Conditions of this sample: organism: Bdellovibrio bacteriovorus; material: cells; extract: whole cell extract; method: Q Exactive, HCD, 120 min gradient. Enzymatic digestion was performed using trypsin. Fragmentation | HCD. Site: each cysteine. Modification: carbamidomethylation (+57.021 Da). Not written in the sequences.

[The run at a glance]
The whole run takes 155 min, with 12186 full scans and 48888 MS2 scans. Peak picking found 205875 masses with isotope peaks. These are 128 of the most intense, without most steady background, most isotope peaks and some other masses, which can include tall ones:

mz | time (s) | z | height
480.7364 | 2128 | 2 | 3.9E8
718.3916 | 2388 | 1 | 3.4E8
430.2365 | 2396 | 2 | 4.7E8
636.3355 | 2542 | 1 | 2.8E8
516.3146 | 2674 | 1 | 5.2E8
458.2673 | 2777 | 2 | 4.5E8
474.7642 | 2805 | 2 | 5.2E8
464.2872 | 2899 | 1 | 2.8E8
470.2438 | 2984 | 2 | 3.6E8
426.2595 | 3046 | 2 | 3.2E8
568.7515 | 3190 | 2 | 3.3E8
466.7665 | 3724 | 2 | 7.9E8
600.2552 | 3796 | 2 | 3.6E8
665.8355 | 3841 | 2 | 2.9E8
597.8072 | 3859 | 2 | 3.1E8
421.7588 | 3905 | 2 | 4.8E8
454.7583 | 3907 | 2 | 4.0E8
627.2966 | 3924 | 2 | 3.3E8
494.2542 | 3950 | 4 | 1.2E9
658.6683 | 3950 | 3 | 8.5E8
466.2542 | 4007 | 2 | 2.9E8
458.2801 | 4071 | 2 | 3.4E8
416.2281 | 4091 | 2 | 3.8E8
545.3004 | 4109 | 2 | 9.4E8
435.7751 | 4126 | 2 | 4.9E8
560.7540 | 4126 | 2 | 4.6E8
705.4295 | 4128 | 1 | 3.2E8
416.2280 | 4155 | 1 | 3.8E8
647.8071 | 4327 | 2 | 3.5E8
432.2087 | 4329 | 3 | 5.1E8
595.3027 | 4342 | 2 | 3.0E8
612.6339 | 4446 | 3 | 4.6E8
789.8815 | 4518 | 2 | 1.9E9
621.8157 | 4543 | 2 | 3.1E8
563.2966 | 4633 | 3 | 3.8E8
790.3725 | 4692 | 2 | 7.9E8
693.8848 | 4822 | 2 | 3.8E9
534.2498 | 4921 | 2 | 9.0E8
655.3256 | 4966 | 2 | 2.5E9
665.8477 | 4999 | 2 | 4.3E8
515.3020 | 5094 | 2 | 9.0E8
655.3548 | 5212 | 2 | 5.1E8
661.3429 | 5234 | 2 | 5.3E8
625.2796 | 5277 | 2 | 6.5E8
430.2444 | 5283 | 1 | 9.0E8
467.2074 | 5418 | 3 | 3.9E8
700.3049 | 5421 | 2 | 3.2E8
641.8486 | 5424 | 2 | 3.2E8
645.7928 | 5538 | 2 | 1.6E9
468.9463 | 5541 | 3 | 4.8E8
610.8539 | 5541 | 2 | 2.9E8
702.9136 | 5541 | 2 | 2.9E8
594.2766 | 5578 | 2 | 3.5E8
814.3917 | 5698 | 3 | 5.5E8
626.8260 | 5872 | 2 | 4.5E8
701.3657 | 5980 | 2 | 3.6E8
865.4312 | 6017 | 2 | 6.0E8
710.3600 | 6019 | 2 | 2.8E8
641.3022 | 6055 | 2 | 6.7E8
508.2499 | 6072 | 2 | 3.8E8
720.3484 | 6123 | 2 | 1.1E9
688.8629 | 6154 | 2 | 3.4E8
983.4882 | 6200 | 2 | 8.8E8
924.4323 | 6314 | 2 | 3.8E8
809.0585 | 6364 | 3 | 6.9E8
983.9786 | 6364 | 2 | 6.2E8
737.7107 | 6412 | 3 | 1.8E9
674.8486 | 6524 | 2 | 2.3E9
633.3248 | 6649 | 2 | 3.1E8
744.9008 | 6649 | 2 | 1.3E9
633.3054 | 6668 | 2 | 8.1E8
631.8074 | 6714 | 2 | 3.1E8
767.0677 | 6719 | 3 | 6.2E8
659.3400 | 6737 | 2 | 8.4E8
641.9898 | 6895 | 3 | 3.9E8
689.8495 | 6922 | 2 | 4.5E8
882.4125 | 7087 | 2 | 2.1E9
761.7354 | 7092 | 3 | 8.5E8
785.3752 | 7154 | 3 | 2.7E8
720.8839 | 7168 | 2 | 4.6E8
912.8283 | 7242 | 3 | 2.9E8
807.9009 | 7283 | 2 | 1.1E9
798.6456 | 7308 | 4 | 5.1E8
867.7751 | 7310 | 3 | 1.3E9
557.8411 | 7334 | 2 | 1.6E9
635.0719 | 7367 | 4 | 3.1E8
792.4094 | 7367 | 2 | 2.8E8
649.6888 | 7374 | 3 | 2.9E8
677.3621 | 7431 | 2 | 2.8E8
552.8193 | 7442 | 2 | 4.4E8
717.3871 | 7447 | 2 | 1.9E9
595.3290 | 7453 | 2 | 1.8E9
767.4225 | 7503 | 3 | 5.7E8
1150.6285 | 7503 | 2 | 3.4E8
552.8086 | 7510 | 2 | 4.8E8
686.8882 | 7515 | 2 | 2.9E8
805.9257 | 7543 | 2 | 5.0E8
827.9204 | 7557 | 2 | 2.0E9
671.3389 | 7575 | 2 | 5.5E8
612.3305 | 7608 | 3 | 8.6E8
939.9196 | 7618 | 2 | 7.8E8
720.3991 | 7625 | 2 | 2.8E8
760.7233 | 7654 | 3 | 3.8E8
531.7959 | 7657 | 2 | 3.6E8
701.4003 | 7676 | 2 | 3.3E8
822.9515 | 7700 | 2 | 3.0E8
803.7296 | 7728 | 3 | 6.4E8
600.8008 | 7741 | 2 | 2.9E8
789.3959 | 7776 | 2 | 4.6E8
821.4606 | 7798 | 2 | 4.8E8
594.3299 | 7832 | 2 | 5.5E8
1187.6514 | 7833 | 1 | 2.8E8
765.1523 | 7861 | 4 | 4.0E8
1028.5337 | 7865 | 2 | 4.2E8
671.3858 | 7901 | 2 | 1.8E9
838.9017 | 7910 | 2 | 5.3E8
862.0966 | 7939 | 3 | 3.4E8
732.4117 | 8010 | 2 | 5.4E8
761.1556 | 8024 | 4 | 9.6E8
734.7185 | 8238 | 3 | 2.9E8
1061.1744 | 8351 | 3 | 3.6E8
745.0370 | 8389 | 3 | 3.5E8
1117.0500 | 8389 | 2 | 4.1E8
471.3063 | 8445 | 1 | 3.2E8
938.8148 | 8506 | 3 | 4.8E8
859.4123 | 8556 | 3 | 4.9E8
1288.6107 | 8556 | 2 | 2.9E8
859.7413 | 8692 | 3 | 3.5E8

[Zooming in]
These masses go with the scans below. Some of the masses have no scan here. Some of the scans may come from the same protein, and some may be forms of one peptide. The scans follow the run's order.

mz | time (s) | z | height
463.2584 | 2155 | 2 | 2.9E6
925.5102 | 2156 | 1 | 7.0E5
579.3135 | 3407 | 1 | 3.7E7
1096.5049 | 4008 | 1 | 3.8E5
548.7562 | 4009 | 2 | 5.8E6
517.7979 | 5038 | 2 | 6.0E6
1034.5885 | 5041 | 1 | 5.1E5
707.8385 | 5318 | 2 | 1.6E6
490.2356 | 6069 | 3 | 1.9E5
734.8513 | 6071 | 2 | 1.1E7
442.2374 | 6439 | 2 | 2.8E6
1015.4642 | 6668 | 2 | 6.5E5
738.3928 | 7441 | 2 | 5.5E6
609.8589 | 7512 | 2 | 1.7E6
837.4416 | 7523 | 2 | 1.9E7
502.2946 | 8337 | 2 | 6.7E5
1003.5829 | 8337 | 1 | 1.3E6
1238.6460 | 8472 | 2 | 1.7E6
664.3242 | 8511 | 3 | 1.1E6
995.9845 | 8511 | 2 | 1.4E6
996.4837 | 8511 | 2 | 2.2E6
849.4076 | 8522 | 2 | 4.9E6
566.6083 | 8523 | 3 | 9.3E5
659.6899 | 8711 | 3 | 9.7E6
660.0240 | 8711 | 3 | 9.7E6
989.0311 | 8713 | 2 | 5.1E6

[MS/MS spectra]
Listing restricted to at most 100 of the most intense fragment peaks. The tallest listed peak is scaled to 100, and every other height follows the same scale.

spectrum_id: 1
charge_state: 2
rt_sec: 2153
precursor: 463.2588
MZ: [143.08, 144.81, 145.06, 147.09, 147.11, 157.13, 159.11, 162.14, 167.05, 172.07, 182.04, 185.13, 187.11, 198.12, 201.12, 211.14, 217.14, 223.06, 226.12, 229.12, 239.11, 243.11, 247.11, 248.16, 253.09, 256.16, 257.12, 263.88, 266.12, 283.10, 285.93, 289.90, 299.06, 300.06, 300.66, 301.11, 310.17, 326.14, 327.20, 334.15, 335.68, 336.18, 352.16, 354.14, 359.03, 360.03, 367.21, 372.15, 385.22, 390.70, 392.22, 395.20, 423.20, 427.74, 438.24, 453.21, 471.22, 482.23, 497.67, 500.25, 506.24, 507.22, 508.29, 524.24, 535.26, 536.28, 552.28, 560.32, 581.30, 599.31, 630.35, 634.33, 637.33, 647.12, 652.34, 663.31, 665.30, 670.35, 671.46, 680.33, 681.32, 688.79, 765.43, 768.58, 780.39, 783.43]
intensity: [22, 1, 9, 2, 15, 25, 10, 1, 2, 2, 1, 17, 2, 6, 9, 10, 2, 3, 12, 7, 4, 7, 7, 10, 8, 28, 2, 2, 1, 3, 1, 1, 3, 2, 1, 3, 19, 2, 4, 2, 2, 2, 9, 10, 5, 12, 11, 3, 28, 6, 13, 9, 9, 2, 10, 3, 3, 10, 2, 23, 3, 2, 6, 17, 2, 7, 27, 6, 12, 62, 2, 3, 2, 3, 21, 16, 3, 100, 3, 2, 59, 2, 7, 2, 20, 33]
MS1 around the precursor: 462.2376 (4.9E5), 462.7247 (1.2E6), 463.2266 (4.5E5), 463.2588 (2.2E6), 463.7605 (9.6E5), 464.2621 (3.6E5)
Sequence: AALAVDHTK
ID confidence: secure
Could also be: none
Interpreted peaks:
| m/z | ion |
|---|---|
| 143.08 | b2+ |
| 147.11 | y1+ |
| 157.13 | internal AL-CO |
| 185.13 | internal AL |
| 239.11 | internal HT |
| 248.16 | y2+ |
| 253.09 | internal DH |
| 256.16 | b3+ |
| 327.20 | b4+ |
| 335.68 | y6++ |
| 352.16 | internal VDH |
| 354.14 | internal DHT |
| 367.21 | y3-H2O+ |
| 385.22 | y3+ |
| 392.22 | y7++ |
| 423.20 | internal AVDH |
| 427.74 | y8++ |
| 482.23 | y4-H2O+ |
| 500.25 | y4+ |
| 581.30 | y5-H2O+ |
| 599.31 | y5+ |
| 652.34 | y6-H2O+ |
| 670.35 | y6+ |
| 765.43 | y7-H2O+ |
| 783.43 | y7+ |

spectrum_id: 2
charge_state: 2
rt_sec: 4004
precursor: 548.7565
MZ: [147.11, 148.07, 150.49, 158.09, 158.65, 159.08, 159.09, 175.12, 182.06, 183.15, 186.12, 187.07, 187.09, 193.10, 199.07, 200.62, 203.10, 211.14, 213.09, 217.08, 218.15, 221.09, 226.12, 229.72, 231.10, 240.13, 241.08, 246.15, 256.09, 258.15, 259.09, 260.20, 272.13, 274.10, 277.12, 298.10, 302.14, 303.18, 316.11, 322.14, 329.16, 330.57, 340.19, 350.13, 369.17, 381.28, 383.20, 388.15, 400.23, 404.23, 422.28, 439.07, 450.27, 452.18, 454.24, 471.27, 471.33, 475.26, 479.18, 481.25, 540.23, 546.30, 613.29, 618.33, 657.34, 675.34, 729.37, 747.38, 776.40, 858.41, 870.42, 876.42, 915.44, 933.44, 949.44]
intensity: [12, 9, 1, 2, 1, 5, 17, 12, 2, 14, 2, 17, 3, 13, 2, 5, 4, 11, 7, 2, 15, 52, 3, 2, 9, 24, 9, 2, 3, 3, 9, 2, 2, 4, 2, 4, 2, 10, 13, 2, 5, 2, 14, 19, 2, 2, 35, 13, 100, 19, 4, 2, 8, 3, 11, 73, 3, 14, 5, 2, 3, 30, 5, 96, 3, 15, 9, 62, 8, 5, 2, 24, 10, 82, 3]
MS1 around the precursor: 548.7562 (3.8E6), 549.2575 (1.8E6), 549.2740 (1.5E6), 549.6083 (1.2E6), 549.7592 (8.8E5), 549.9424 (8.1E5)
Sequence: YGEEFAPGAR
ID confidence: secure
Could also be: none
Interpreted peaks:
| m/z | ion |
|---|---|
| 158.09 | y1-NH3+ |
| 159.08 | internal GE-CO |
| 175.12 | y1+ |
| 187.07 | internal GE |
| 193.10 | a2+ |
| 221.09 | b2+ |
| 226.12 | internal APG |
| 231.10 | internal EE-CO |
| 241.08 | internal EE-H2O |
| 246.15 | y2+ |
| 259.09 | internal EE |
| 277.12 | internal EF |
| 298.10 | internal GEE-H2O |
| 303.18 | y3+ |
| 316.11 | internal GEE |
| 322.14 | a3+ |
| 350.13 | b3+ |
| 383.20 | y4-NH3+ |
| 400.23 | y4+ |
| 454.24 | y5-NH3+ |
| 471.27 | y5+ |
| 479.18 | b4+ |
| 618.33 | y6+ |
| 729.37 | y7-H2O+ |
| 747.38 | y7+ |
| 858.41 | y8-H2O+ |
| 876.42 | y8+ |
| 915.44 | y9-H2O+ |
| 933.44 | y9+ |

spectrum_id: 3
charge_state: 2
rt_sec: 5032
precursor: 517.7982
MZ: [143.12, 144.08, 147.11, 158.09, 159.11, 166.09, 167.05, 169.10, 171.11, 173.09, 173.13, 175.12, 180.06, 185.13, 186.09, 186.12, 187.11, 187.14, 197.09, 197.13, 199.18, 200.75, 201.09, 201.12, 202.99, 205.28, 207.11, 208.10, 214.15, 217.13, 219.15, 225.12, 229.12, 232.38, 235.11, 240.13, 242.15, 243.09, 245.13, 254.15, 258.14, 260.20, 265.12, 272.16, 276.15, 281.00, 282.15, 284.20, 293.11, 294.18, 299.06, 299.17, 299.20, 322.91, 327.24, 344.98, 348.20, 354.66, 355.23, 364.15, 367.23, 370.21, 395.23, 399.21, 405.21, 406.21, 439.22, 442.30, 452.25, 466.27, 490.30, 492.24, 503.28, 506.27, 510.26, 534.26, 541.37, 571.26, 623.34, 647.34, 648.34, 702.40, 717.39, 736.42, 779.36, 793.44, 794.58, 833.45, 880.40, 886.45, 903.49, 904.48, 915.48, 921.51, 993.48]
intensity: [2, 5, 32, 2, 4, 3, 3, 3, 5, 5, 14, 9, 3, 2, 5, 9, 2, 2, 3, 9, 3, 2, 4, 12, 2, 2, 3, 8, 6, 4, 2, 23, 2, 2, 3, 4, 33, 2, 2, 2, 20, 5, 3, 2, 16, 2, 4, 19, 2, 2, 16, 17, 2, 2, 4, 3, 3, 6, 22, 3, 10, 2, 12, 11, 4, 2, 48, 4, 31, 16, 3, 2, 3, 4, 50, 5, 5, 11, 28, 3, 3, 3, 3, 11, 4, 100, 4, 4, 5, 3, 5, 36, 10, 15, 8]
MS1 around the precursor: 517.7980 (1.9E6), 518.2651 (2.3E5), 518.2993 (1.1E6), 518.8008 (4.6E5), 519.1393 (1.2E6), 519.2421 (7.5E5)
Sequence: IQGLLAYEK
ID confidence: secure
Could also be: none
Interpreted peaks:
| m/z | ion |
|---|---|
| 143.12 | internal GL-CO |
| 147.11 | y1+ |
| 158.09 | internal QG-CO |
| 171.11 | internal GL |
| 185.13 | internal LA |
| 186.09 | internal QG |
| 207.11 | internal AY-CO |
| 214.15 | a2+ |
| 225.12 | b2-NH3+ |
| 235.11 | internal AY |
| 242.15 | b2+ |
| 258.14 | y2-H2O+ |
| 276.15 | y2+ |
| 282.15 | b3-NH3+ |
| 284.20 | internal GLL |
| 299.17 | b3+ |
| 355.23 | internal GLLA |
| 364.15 | internal AYE |
| 395.23 | b4-NH3+ |
| 439.22 | y3+ |
| 452.25 | y8-H2O++ |
| 492.24 | y4-H2O+ |
| 510.26 | y4+ |
| 623.34 | y5+ |
| 736.42 | y6+ |
| 793.44 | y7+ |
| 903.49 | y8-H2O+ |
| 904.48 | y8-NH3+ |
| 921.51 | y8+ |

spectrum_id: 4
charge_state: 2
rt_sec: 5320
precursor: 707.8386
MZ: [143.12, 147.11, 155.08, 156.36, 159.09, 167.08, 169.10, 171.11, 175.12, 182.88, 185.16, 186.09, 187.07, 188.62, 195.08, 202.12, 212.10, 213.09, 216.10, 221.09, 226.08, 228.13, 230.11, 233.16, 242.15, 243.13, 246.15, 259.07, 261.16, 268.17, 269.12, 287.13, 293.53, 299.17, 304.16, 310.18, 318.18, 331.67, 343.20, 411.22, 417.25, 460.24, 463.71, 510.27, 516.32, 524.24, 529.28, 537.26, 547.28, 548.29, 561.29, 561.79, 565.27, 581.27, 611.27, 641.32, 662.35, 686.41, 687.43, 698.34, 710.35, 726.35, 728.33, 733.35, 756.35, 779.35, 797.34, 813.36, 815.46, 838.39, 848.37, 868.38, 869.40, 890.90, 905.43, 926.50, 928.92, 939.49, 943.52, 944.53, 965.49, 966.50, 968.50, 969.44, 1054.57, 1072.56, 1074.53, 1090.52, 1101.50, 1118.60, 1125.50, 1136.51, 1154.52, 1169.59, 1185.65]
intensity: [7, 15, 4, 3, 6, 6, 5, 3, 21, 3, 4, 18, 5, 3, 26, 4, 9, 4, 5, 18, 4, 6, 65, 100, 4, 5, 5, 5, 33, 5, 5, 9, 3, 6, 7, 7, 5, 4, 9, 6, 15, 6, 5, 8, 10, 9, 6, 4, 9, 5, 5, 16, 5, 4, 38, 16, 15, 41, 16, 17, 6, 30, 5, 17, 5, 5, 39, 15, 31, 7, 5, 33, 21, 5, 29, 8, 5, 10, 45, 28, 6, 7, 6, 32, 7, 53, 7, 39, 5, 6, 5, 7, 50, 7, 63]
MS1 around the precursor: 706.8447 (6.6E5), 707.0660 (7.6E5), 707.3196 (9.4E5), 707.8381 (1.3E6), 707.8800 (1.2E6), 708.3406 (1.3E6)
Sequence: FLGQTAWSM(ox)TEK
ID confidence: secure
Could also be: none
Interpreted peaks:
| m/z | ion |
|---|---|
| 147.11 | y1+ |
| 159.09 | immonium W |
| 233.16 | a2+ |
| 261.16 | b2+ |
| 269.12 | internal GQT-H2O |
| 287.13 | internal GQT |
| 299.17 | internal LGQ |
| 318.18 | b3+ |
| 460.24 | y4-CH4SO+ |
| 524.24 | y4+ |
| 529.28 | b5-H2O+ |
| 547.28 | y5-CH4SO+ |
| 611.27 | y5+ |
| 733.35 | y6-CH4SO+ |
| 779.35 | y6-H2O+ |
| 797.34 | y6+ |
| 868.38 | y7+ |
| 905.43 | y8-CH4SO+ |
| 969.44 | y8+ |
| 1090.52 | y10-CH4SO+ |
| 1136.51 | y10-H2O+ |
| 1154.52 | y10+ |
Probably co-isolated: TQLEQEGIVLER [z=2] - y1+ 175.12, b2+ 230.11, y2+ 304.16, b3+ 343.20, y3+ 417.25, y8+ 943.52, y9+ 1072.56, y10+ 1185.65

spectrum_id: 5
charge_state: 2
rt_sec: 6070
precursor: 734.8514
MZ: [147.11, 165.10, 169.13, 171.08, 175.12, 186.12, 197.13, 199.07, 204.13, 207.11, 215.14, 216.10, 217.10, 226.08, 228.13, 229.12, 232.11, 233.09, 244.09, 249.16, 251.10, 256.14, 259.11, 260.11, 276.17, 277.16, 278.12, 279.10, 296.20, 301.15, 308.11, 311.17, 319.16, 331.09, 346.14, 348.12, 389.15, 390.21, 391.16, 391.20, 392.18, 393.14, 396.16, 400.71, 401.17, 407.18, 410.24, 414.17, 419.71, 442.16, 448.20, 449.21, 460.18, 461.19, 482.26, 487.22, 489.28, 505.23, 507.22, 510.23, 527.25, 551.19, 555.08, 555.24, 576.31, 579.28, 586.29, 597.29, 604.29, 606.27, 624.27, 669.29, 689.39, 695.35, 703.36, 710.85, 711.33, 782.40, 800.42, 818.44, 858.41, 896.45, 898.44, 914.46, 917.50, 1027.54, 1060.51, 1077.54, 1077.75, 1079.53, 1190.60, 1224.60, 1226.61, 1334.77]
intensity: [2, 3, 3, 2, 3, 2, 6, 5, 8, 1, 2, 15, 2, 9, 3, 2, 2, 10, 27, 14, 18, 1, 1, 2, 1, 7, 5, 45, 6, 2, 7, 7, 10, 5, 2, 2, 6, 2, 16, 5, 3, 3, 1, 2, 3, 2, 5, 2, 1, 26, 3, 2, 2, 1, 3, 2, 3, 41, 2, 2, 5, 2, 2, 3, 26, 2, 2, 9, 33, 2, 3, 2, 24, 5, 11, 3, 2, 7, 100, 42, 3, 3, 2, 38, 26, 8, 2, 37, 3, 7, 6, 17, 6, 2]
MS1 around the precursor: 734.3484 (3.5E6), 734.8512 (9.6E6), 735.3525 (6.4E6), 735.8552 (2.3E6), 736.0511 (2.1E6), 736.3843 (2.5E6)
Sequence: YDYLNPVVGEDGK
ID confidence: secure
Could also be: none
Interpreted peaks:
| m/z | ion |
|---|---|
| 147.11 | y1+ |
| 169.13 | internal PV-CO |
| 186.12 | y2-H2O+ |
| 197.13 | internal PV |
| 204.13 | y2+ |
| 228.13 | internal LN |
| 249.16 | internal YL-CO |
| 251.10 | a2+ |
| 277.16 | internal YL |
| 279.10 | b2+ |
| 296.20 | internal PVV |
| 301.15 | y3-H2O+ |
| 311.17 | internal NPV |
| 319.16 | y3+ |
| 400.71 | y8++ |
| 401.17 | internal VGED |
| 410.24 | internal NPVV |
| 414.17 | a3+ |
| 442.16 | b3+ |
| 448.20 | y4+ |
| 449.21 | y9-NH3++ |
| 482.26 | internal PVVGE |
| 487.22 | y5-H2O+ |
| 505.23 | y5+ |
| 527.25 | a4+ |
| 555.24 | b4+ |
| 586.29 | y6-H2O+ |
| 597.29 | internal PVVGED |
| 604.29 | y6+ |
| 669.29 | b5+ |
| 703.36 | y7+ |
| 782.40 | y8-H2O+ |
| 800.42 | y8+ |
| 896.45 | y9-H2O+ |
| 914.46 | y9+ |
| 1027.54 | y10+ |
| 1190.60 | y11+ |

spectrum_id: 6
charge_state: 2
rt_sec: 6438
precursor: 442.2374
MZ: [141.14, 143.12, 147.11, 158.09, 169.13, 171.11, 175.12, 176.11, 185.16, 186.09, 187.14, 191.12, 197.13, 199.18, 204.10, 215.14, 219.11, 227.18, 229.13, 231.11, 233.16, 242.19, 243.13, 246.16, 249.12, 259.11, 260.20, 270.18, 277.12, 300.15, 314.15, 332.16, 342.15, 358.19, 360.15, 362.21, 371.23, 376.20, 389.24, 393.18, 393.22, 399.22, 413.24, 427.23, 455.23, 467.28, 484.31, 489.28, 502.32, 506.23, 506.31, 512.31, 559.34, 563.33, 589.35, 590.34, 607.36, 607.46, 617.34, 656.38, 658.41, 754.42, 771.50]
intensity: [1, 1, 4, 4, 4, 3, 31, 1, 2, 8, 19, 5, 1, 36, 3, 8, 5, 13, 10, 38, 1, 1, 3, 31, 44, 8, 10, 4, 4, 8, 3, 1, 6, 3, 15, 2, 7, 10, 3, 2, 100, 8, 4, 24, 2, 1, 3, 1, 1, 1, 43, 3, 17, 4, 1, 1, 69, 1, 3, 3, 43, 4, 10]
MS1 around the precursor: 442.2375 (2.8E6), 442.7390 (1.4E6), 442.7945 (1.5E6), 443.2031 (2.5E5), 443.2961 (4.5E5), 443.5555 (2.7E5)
Sequence: EFTLFAR
ID confidence: secure
Could also be: none
Interpreted peaks:
| m/z | ion |
|---|---|
| 158.09 | y1-NH3+ |
| 175.12 | y1+ |
| 187.14 | internal TL-CO |
| 191.12 | internal FA-CO |
| 197.13 | internal TL-H2O |
| 215.14 | internal TL |
| 219.11 | internal FA |
| 229.13 | y2-NH3+ |
| 246.16 | y2+ |
| 249.12 | a2+ |
| 259.11 | b2-H2O+ |
| 277.12 | b2+ |
| 360.15 | b3-H2O+ |
| 362.21 | internal FTL |
| 376.20 | y3-NH3+ |
| 393.22 | y3+ |
| 489.28 | y4-NH3+ |
| 506.31 | y4+ |
| 589.35 | y5-H2O+ |
| 607.36 | y5+ |
| 754.42 | y6+ |
Probably co-isolated: LLVGLELK [z=2] - y1+ 147.11, b2+ 227.18, y2+ 260.20, y3+ 389.24, y4+ 502.32, y5+ 559.34, y6+ 658.41, y7+ 771.50

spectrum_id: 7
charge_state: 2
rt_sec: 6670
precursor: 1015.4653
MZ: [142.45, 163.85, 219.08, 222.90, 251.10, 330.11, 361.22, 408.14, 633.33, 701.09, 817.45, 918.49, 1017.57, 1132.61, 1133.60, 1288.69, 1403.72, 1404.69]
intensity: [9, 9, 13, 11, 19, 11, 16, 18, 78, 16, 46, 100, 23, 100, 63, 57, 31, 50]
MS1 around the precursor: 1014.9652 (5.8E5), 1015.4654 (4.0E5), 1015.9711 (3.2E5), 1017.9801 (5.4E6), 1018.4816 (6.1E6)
Sequence: DYEM(ox)ADGVDVTALSGQSVR at M+1
ID confidence: secure
Could also be: none
Interpreted peaks:
| m/z | ion |
|---|---|
| 219.08 | internal M(ox)A |
| 251.10 | a2+ |
| 361.22 | y3+ |
| 408.14 | b3+ |
| 633.33 | y6+ |
| 817.45 | y8+ |
| 918.49 | y9+ |
| 1017.57 | y10+ |
| 1132.61 | y11+ |
| 1288.69 | y13+ |
| 1403.72 | y14+ |

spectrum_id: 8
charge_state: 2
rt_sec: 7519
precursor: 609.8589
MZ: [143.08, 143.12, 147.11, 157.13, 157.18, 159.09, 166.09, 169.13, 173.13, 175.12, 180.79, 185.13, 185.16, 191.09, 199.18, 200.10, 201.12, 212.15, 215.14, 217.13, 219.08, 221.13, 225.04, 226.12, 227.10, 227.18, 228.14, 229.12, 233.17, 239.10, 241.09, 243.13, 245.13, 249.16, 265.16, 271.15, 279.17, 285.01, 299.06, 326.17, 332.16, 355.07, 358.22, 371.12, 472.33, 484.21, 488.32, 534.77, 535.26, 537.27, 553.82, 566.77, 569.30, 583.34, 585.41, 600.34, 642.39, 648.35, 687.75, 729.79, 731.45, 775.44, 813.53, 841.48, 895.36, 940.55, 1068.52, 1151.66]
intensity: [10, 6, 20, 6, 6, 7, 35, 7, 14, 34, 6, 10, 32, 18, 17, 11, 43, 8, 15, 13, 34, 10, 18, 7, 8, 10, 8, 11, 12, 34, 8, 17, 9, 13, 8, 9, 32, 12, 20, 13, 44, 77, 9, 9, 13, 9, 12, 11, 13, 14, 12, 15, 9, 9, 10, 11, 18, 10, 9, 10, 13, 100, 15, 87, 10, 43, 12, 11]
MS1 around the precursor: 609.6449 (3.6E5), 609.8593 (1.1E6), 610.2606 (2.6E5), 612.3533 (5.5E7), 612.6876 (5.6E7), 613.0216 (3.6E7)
Sequence: SKLELAAQVLF
ID confidence: uncertain
Could also be: none
Interpreted peaks:
| m/z | ion |
|---|---|
| 166.09 | y1+ |
| 279.17 | y2+ |
| 642.39 | b6+ |
| 841.48 | b8+ |
| 940.55 | b9+ |

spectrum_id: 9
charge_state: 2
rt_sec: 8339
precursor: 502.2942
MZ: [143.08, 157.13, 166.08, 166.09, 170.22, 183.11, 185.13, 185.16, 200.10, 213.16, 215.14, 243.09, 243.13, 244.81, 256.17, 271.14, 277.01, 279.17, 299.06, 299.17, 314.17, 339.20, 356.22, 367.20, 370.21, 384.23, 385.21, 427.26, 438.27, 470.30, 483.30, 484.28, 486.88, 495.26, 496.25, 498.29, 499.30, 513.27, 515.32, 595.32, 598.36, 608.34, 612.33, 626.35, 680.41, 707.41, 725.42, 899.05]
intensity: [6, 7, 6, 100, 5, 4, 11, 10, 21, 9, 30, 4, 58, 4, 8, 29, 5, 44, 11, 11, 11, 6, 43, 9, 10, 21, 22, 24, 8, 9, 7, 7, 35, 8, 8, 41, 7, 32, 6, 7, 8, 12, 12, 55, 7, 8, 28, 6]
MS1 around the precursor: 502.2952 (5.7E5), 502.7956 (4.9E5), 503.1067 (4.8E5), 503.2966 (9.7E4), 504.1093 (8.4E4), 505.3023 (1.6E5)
Sequence: LELAAQVLF
ID confidence: secure
Could also be: none
Interpreted peaks:
| m/z | ion |
|---|---|
| 143.08 | internal AA |
| 157.13 | internal LA-CO |
| 166.09 | y1+ |
| 185.13 | internal LA |
| 185.16 | internal VL-CO |
| 200.10 | internal AQ |
| 213.16 | internal VL |
| 215.14 | a2+ |
| 243.13 | b2+ |
| 256.17 | internal LAA |
| 271.14 | internal AAQ |
| 279.17 | y2+ |
| 299.17 | internal AQV |
| 314.17 | internal ELA |
| 356.22 | b3+ |
| 370.21 | internal AAQV |
| 384.23 | internal LAAQ |
| 385.21 | internal ELAA |
| 427.26 | b4+ |
| 470.30 | a5+ |
| 498.29 | b5+ |
| 608.34 | b6-H2O+ |
| 626.35 | b6+ |
| 707.41 | b7-H2O+ |
| 725.42 | b7+ |

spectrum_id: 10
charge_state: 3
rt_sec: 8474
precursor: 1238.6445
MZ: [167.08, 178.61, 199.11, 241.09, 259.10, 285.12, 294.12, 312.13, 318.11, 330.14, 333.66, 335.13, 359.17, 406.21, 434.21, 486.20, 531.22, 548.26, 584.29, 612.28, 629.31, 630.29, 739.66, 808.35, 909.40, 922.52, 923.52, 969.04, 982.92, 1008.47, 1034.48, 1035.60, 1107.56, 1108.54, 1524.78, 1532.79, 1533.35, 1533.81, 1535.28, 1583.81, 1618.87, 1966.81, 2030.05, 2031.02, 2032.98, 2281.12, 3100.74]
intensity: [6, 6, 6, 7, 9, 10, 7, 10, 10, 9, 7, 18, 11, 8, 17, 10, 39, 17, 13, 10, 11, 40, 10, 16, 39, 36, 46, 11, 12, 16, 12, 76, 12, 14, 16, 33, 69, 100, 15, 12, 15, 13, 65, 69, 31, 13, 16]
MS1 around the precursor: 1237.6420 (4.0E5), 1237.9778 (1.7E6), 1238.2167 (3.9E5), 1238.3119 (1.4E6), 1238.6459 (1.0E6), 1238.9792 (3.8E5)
Sequence: GNSAFAVPSLFLNLHIPLQEDNLLVVTMEGSEQK at M+3
ID confidence: probable
Could also be: none
Interpreted peaks:
| m/z | ion |
|---|---|
| 241.09 | b3-H2O+ |
| 259.10 | b3+ |
| 312.13 | b4-H2O+ |
| 318.11 | internal MEG |
| 330.14 | b4+ |
| 531.22 | b6-NH3+ |
| 548.26 | y5+ |
| 629.31 | b7-H2O+ |
| 630.29 | b7-NH3+ |
| 808.35 | y7+ |
| 909.40 | y8+ |
| 1008.47 | y9+ |
| 1107.56 | y10+ |
| 1532.79 | y27++ |
| 2030.05 | y18+ |

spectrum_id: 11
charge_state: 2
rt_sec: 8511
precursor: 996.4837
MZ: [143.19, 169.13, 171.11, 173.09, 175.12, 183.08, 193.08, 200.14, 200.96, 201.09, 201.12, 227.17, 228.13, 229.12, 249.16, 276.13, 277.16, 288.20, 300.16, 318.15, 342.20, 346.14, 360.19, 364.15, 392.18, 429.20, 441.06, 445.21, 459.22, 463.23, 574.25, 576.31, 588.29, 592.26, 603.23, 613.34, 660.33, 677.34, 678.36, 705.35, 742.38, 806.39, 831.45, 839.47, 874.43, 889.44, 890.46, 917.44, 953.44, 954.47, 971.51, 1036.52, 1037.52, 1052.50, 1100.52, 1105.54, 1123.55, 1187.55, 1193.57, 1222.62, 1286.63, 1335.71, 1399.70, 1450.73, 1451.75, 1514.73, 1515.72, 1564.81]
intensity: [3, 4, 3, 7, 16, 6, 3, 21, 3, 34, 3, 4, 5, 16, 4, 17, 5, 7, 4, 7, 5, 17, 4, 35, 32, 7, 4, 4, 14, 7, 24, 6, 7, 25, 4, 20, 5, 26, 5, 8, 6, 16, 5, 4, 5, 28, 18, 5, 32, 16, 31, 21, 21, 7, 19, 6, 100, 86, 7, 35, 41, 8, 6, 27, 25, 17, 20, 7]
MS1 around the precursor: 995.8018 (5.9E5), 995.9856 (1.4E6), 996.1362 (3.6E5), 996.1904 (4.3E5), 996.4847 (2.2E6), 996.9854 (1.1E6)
Sequence: EAYLDLVSFFEGM(ox)NALR at M+1
ID confidence: secure
Could also be: none
Interpreted peaks:
| m/z | ion |
|---|---|
| 173.09 | a2+ |
| 175.12 | y1+ |
| 183.08 | b2-H2O+ |
| 201.09 | b2+ |
| 201.12 | internal LD-CO |
| 229.12 | internal LD |
| 249.16 | internal YL-CO |
| 277.16 | internal YL |
| 288.20 | y2+ |
| 342.20 | internal LDL |
| 346.14 | b3-H2O+ |
| 364.15 | b3+ |
| 392.18 | internal YLD |
| 459.22 | b4-H2O+ |
| 574.25 | b5-H2O+ |
| 592.26 | b5+ |
| 613.34 | y6-CH4SO+ |
| 677.34 | y6+ |
| 705.35 | b6+ |
| 742.38 | y7-CH4SO+ |
| 806.39 | y7+ |
| 953.44 | y8+ |
| 1036.52 | y9-CH4SO+ |
| 1037.52 | y9-CH4SO+ M+1 |
| 1100.52 | y9+ |
| 1123.55 | y10-CH4SO+ |
| 1187.55 | y10+ |
| 1222.62 | y11-CH4SO+ |
| 1286.63 | y11+ |
| 1335.71 | y12-CH4SO+ |
| 1399.70 | y12+ |
| 1450.73 | y13-CH4SO+ |
| 1514.73 | y13+ |
| 1515.72 | y13+ M+1 |

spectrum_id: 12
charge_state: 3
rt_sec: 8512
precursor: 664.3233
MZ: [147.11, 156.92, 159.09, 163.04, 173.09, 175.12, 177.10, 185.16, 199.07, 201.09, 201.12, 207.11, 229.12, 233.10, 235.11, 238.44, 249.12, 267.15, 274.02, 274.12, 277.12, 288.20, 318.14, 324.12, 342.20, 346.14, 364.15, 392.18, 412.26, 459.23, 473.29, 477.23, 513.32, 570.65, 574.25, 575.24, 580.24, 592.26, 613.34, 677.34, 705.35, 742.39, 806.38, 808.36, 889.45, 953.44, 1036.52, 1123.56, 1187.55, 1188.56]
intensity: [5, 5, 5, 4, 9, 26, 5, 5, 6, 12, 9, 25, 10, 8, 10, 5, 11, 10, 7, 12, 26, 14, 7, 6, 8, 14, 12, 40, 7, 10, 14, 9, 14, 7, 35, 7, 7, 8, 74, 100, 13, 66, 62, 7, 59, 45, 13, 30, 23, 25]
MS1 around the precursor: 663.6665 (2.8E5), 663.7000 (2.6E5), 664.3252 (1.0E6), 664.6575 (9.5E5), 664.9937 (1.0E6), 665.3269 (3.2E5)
Sequence: EAYLDLVSFFEGM(ox)NALR
ID confidence: secure
Could also be: none
Interpreted peaks:
| m/z | ion |
|---|---|
| 173.09 | a2+ |
| 175.12 | y1+ |
| 201.09 | b2+ |
| 201.12 | internal LD-CO |
| 207.11 | internal AY-CO |
| 229.12 | internal LD |
| 235.11 | internal AY |
| 249.12 | internal FE-CO |
| 277.12 | internal FE |
| 288.20 | y2+ |
| 342.20 | internal LDL |
| 346.14 | b3-H2O+ |
| 364.15 | b3+ |
| 392.18 | internal YLD |
| 459.23 | b4-H2O+ |
| 473.29 | y4+ |
| 477.23 | b4+ |
| 574.25 | b5-H2O+ |
| 592.26 | b5+ |
| 613.34 | y6-CH4SO+ |
| 677.34 | y6+ |
| 705.35 | b6+ |
| 806.38 | y7+ |
| 889.45 | y8-CH4SO+ |
| 953.44 | y8+ |
| 1036.52 | y9-CH4SO+ |
| 1123.56 | y10-CH4SO+ |
| 1187.55 | y10+ |
| 1188.56 | y10+ M+1 |

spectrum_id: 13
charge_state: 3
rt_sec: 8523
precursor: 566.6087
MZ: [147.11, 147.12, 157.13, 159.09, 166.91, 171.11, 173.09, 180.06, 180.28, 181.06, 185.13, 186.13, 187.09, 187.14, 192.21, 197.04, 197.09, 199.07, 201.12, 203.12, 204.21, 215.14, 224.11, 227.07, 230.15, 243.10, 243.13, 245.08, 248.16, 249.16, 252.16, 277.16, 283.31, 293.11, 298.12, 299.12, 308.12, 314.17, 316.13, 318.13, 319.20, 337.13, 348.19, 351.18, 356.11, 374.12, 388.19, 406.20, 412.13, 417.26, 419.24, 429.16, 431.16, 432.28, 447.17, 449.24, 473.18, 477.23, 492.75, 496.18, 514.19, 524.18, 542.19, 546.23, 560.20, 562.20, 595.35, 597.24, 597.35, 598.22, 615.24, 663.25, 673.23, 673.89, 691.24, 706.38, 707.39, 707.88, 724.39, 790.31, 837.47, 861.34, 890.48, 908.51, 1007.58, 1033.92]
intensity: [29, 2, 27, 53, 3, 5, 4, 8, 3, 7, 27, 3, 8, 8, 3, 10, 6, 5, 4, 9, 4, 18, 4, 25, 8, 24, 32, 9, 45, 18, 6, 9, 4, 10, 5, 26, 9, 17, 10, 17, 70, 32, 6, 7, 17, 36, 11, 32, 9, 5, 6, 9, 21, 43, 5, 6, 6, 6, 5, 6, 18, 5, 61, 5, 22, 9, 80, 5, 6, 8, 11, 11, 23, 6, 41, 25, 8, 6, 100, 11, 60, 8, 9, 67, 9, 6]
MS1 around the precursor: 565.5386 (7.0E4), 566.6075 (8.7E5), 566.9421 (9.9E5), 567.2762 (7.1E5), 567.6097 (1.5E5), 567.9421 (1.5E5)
Sequence: EDEWMVALEYLATK
ID confidence: secure
Could also be: none
Interpreted peaks:
| m/z | ion |
|---|---|
| 147.11 | y1+ |
| 157.13 | internal AL-CO |
| 159.09 | immonium W |
| 171.11 | internal VA |
| 173.09 | internal AT |
| 185.13 | internal AL |
| 215.14 | internal LE-CO |
| 227.07 | b2-H2O+ |
| 230.15 | y2-H2O+ |
| 243.13 | internal LE |
| 245.08 | b2+ |
| 248.16 | y2+ |
| 249.16 | internal YL-CO |
| 277.16 | internal YL |
| 293.11 | internal EY |
| 298.12 | internal EW-H2O |
| 314.17 | internal ALE |
| 316.13 | internal EW |
| 318.13 | internal WM |
| 319.20 | y3+ |
| 348.19 | internal YLA |
| 356.11 | b3-H2O+ |
| 374.12 | b3+ |
| 388.19 | internal LEY-H2O |
| 406.20 | internal LEY |
| 419.24 | y7++ |
| 429.16 | internal EWM-H2O |
| 431.16 | internal DEW |
| 432.28 | y4+ |
| 447.17 | internal EWM |
| 449.24 | internal YLAT |
| 477.23 | internal ALEY |
| 542.19 | b4-H2O+ |
| 560.20 | b4+ |
| 595.35 | y5+ |
| 673.23 | b5-H2O+ |
| 691.24 | b5+ |
| 706.38 | y6-H2O+ |
| 724.39 | y6+ |
| 790.31 | b6+ |
| 837.47 | y7+ |
| 861.34 | b7+ |
| 908.51 | y8+ |
| 1007.58 | y9+ |

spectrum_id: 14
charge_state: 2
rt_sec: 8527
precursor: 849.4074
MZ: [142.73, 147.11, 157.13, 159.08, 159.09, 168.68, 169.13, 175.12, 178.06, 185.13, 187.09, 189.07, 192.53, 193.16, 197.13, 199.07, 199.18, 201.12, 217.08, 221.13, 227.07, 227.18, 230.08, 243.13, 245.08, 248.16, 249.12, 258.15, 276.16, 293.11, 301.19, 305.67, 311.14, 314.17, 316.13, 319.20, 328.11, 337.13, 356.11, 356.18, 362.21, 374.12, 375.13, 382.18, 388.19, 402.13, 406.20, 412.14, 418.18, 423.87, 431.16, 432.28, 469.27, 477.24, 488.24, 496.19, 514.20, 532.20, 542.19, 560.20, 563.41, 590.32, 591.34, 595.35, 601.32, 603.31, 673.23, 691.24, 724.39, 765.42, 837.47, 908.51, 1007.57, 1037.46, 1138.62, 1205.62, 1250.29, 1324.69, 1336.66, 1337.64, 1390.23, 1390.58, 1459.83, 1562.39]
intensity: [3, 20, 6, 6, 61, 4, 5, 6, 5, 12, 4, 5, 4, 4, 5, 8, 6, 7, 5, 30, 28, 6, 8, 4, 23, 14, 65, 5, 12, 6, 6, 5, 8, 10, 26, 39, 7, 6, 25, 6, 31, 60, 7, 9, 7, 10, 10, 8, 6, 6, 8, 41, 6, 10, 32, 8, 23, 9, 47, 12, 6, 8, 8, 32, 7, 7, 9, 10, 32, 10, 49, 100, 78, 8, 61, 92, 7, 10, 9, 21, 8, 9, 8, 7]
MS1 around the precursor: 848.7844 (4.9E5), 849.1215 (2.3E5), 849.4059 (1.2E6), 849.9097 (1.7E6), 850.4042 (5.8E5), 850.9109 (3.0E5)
Same neutral mass as scan 13, in a different charge state and at about the same time. The peaks in common include that scan's y2+, y3+, y4+, y5+, y6+, y7+, y8+ and y9+.
Sequence: EDEWMVALEYLATK
ID confidence: secure
Could also be: none
Interpreted peaks:
| m/z | ion |
|---|---|
| 147.11 | y1+ |
| 157.13 | internal AL-CO |
| 159.09 | immonium W |
| 185.13 | internal AL |
| 217.08 | a2+ |
| 227.07 | b2-H2O+ |
| 243.13 | internal LE |
| 245.08 | b2+ |
| 248.16 | y2+ |
| 293.11 | internal EY |
| 301.19 | y3-H2O+ |
| 314.17 | internal ALE |
| 316.13 | internal EW |
| 319.20 | y3+ |
| 356.11 | b3-H2O+ |
| 374.12 | b3+ |
| 406.20 | internal LEY |
| 431.16 | internal DEW |
| 432.28 | y4+ |
| 477.24 | internal ALEY |
| 532.20 | a4+ |
| 542.19 | b4-H2O+ |
| 560.20 | b4+ |
| 595.35 | y5+ |
| 673.23 | b5-H2O+ |
| 691.24 | b5+ |
| 724.39 | y6+ |
| 837.47 | y7+ |
| 908.51 | y8+ |
| 1007.57 | y9+ |
| 1138.62 | y10+ |
| 1324.69 | y11+ |

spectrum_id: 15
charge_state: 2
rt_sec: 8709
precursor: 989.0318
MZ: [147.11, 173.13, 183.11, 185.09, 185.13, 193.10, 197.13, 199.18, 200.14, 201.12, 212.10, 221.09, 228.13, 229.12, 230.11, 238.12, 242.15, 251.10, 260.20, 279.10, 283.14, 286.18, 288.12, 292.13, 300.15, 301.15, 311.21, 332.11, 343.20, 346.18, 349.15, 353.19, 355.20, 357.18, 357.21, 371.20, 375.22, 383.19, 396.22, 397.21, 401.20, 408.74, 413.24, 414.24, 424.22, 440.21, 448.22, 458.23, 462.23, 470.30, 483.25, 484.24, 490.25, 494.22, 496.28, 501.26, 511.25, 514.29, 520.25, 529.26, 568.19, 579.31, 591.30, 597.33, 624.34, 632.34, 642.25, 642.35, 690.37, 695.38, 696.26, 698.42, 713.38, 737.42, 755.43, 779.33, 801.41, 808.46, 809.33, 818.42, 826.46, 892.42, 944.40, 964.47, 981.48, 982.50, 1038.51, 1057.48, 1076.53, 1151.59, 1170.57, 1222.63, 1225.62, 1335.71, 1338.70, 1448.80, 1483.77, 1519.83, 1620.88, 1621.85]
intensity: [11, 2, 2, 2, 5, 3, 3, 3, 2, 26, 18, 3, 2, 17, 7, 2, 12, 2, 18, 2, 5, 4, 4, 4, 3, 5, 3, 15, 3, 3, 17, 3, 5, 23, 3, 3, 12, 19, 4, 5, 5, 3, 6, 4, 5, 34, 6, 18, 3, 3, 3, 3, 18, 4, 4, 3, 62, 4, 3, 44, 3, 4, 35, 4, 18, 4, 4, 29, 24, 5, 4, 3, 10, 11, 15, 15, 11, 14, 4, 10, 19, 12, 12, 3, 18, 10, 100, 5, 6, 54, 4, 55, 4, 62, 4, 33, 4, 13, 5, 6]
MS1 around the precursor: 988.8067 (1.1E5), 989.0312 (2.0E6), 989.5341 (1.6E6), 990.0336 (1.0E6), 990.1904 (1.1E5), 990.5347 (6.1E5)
Sequence: DLQTAILALGYQVTDDIK
ID confidence: secure
Could also be: none
Interpreted peaks:
| m/z | ion |
|---|---|
| 147.11 | y1+ |
| 185.13 | internal AI |
| 193.10 | internal GY-CO |
| 200.14 | internal QV-CO |
| 201.12 | a2+ |
| 212.10 | internal QT-H2O |
| 221.09 | internal GY |
| 228.13 | internal QV |
| 229.12 | b2+ |
| 230.11 | internal QT |
| 242.15 | internal LQ |
| 260.20 | y2+ |
| 283.14 | internal QTA-H2O |
| 286.18 | internal TAI |
| 292.13 | internal YQ |
| 301.15 | internal QTA |
| 332.11 | internal TDD |
| 343.20 | internal LQT |
| 349.15 | internal GYQ |
| 357.18 | b3+ |
| 357.21 | y3-H2O+ |
| 375.22 | y3+ |
| 440.21 | b4-H2O+ |
| 448.22 | internal GYQV |
| 458.23 | b4+ |
| 462.23 | internal LGYQ |
| 490.25 | y4+ |
| 511.25 | b5-H2O+ |
| 529.26 | b5+ |
| 591.30 | y5+ |
| 624.34 | b6-H2O+ |
| 642.35 | b6+ |
| 690.37 | y6+ |
| 737.42 | b7-H2O+ |
| 755.43 | b7+ |
| 808.46 | b8-H2O+ |
| 818.42 | y7+ |
| 826.46 | b8+ |
| 964.47 | y8-NH3+ |
| 981.48 | y8+ |
| 1038.51 | y9+ |
| 1151.59 | y10+ |
| 1222.63 | y11+ |
| 1335.71 | y12+ |
| 1448.80 | y13+ |
| 1519.83 | y14+ |
| 1620.88 | y15+ |

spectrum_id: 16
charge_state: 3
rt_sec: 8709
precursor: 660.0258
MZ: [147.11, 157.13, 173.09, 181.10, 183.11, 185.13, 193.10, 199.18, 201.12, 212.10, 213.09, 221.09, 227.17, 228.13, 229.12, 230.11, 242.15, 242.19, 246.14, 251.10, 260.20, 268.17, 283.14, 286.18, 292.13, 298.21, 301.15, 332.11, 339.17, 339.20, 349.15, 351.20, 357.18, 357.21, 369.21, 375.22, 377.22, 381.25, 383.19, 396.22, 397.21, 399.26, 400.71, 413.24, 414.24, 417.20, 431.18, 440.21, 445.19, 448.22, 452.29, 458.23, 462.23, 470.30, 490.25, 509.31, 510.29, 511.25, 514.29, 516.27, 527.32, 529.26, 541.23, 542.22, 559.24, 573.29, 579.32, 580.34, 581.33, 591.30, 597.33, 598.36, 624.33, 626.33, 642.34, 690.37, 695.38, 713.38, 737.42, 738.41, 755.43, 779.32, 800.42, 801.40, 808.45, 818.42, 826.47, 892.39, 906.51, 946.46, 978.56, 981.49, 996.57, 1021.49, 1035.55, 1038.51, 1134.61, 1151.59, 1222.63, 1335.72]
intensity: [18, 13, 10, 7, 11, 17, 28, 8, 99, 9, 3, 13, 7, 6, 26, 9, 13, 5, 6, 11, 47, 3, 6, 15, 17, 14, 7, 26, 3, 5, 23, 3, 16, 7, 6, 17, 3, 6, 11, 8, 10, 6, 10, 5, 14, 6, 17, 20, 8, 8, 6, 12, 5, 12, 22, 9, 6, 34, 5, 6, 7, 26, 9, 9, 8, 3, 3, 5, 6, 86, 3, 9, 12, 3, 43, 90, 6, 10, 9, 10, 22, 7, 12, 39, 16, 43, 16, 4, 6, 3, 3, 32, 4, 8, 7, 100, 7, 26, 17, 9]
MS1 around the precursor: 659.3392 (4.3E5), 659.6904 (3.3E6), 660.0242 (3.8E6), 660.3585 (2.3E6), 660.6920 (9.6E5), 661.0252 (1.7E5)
Sequence: DLQTAILALGYQVTDDIK at M+1
ID confidence: secure
Could also be: none
Interpreted peaks:
| m/z | ion |
|---|---|
| 147.11 | y1+ |
| 157.13 | internal AI-CO |
| 173.09 | internal TA |
| 185.13 | internal AI |
| 193.10 | internal GY-CO |
| 199.18 | internal IL-CO |
| 201.12 | a2+ |
| 212.10 | internal QT-H2O |
| 221.09 | internal GY |
| 227.17 | internal IL |
| 228.13 | internal QV |
| 229.12 | b2+ |
| 230.11 | internal QT |
| 242.15 | internal LQ |
| 242.19 | y2-H2O+ |
| 260.20 | y2+ |
| 268.17 | internal TAI-H2O |
| 283.14 | internal QTA-H2O |
| 286.18 | internal TAI |
| 292.13 | internal YQ |
| 298.21 | internal AIL |
| 301.15 | internal QTA |
| 332.11 | internal TDD |
| 339.17 | b3-H2O+ |
| 349.15 | internal GYQ |
| 357.18 | b3+ |
| 357.21 | y3-H2O+ |
| 375.22 | y3+ |
| 399.26 | internal TAIL |
| 400.71 | y7-H2O++ |
| 414.24 | internal LQTA |
| 431.18 | internal VTDD |
| 440.21 | b4-H2O+ |
| 445.19 | internal TDDI |
| 448.22 | internal GYQV |
| 458.23 | b4+ |
| 462.23 | internal LGYQ |
| 490.25 | y4+ |
| 511.25 | b5-H2O+ |
| 529.26 | b5+ |
| 573.29 | y5-H2O+ |
| 591.30 | y5+ |
| 624.33 | b6-H2O+ |
| 642.34 | b6+ |
| 690.37 | y6+ |
| 737.42 | b7-H2O+ |
| 755.43 | b7+ |
| 800.42 | y7-H2O+ |
| 801.40 | y7-NH3+ |
| 808.45 | b8-H2O+ |
| 818.42 | y7+ |
| 826.47 | b8+ |
| 978.56 | b10-H2O+ |
| 981.49 | y8+ |
| 996.57 | b10+ |
| 1021.49 | y9-NH3+ |
| 1038.51 | y9+ |
| 1151.59 | y10+ |
| 1222.63 | y11+ |
| 1335.72 | y12+ |

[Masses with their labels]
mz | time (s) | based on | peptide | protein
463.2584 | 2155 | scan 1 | AALAVDHTK | Porin domain-containing protein (Q6MP51)
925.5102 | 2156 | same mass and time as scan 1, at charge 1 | AALAVDHTK | Porin domain-containing protein (Q6MP51)
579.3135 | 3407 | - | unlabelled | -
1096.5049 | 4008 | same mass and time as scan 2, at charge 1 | YGEEFAPGAR | Porin domain-containing protein (Q6MP51)
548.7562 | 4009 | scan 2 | YGEEFAPGAR | Porin domain-containing protein (Q6MP51)
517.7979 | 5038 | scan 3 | IQGLLAYEK | Porin domain-containing protein (Q6MP51)
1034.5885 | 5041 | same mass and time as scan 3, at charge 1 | IQGLLAYEK | Porin domain-containing protein (Q6MP51)
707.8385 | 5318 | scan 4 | FLGQTAWSM(ox)TEK | Porin domain-containing protein (Q6MP51)
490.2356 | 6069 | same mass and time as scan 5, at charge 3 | YDYLNPVVGEDGK | Porin domain-containing protein (Q6MP51)
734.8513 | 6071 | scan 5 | YDYLNPVVGEDGK | Porin domain-containing protein (Q6MP51)
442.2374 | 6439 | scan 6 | EFTLFAR | Porin domain-containing protein (Q6MP51)
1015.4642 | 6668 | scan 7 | DYEM(ox)ADGVDVTALSGQSVR at M+1 | Porin domain-containing protein (Q6MP51)
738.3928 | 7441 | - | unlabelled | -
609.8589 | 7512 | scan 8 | SKLELAAQVLF (uncertain) | Porin domain-containing protein (Q6MP51), if the peptide is right
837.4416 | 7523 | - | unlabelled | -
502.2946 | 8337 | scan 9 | LELAAQVLF | Porin domain-containing protein (Q6MP51)
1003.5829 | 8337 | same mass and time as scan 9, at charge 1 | LELAAQVLF | Porin domain-containing protein (Q6MP51)
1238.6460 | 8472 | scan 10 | GNSAFAVPSLFLNLHIPLQEDNLLVVTMEGSEQK at M+3 | Porin domain-containing protein (Q6MP51)
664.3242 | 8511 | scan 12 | EAYLDLVSFFEGM(ox)NALR | Porin domain-containing protein (Q6MP51)
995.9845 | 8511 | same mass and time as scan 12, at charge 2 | EAYLDLVSFFEGM(ox)NALR | Porin domain-containing protein (Q6MP51)
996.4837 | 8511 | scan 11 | EAYLDLVSFFEGM(ox)NALR at M+1 | Porin domain-containing protein (Q6MP51)
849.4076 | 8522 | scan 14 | EDEWMVALEYLATK | Porin domain-containing protein (Q6MP51)
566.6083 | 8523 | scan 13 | EDEWMVALEYLATK | Porin domain-containing protein (Q6MP51)
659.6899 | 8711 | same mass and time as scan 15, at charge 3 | DLQTAILALGYQVTDDIK | Porin domain-containing protein (Q6MP51)
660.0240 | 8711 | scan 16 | DLQTAILALGYQVTDDIK at M+1 | Porin domain-containing protein (Q6MP51)
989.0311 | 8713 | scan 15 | DLQTAILALGYQVTDDIK | Porin domain-containing protein (Q6MP51)

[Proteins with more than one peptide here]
- Scans 1, 2, 3, 4, 5, 6, 7, 9, 10, 11, 12, 13, 14, 15 and 16: 12 peptides of Porin domain-containing protein (Bd1015, Q6MP51). These scans cover residues 48-81, 94-110, 130-141, 185-191, 222-244, 252-270, 292-341 and 346-354 of its 354 residues. Scan 8 may belong here too.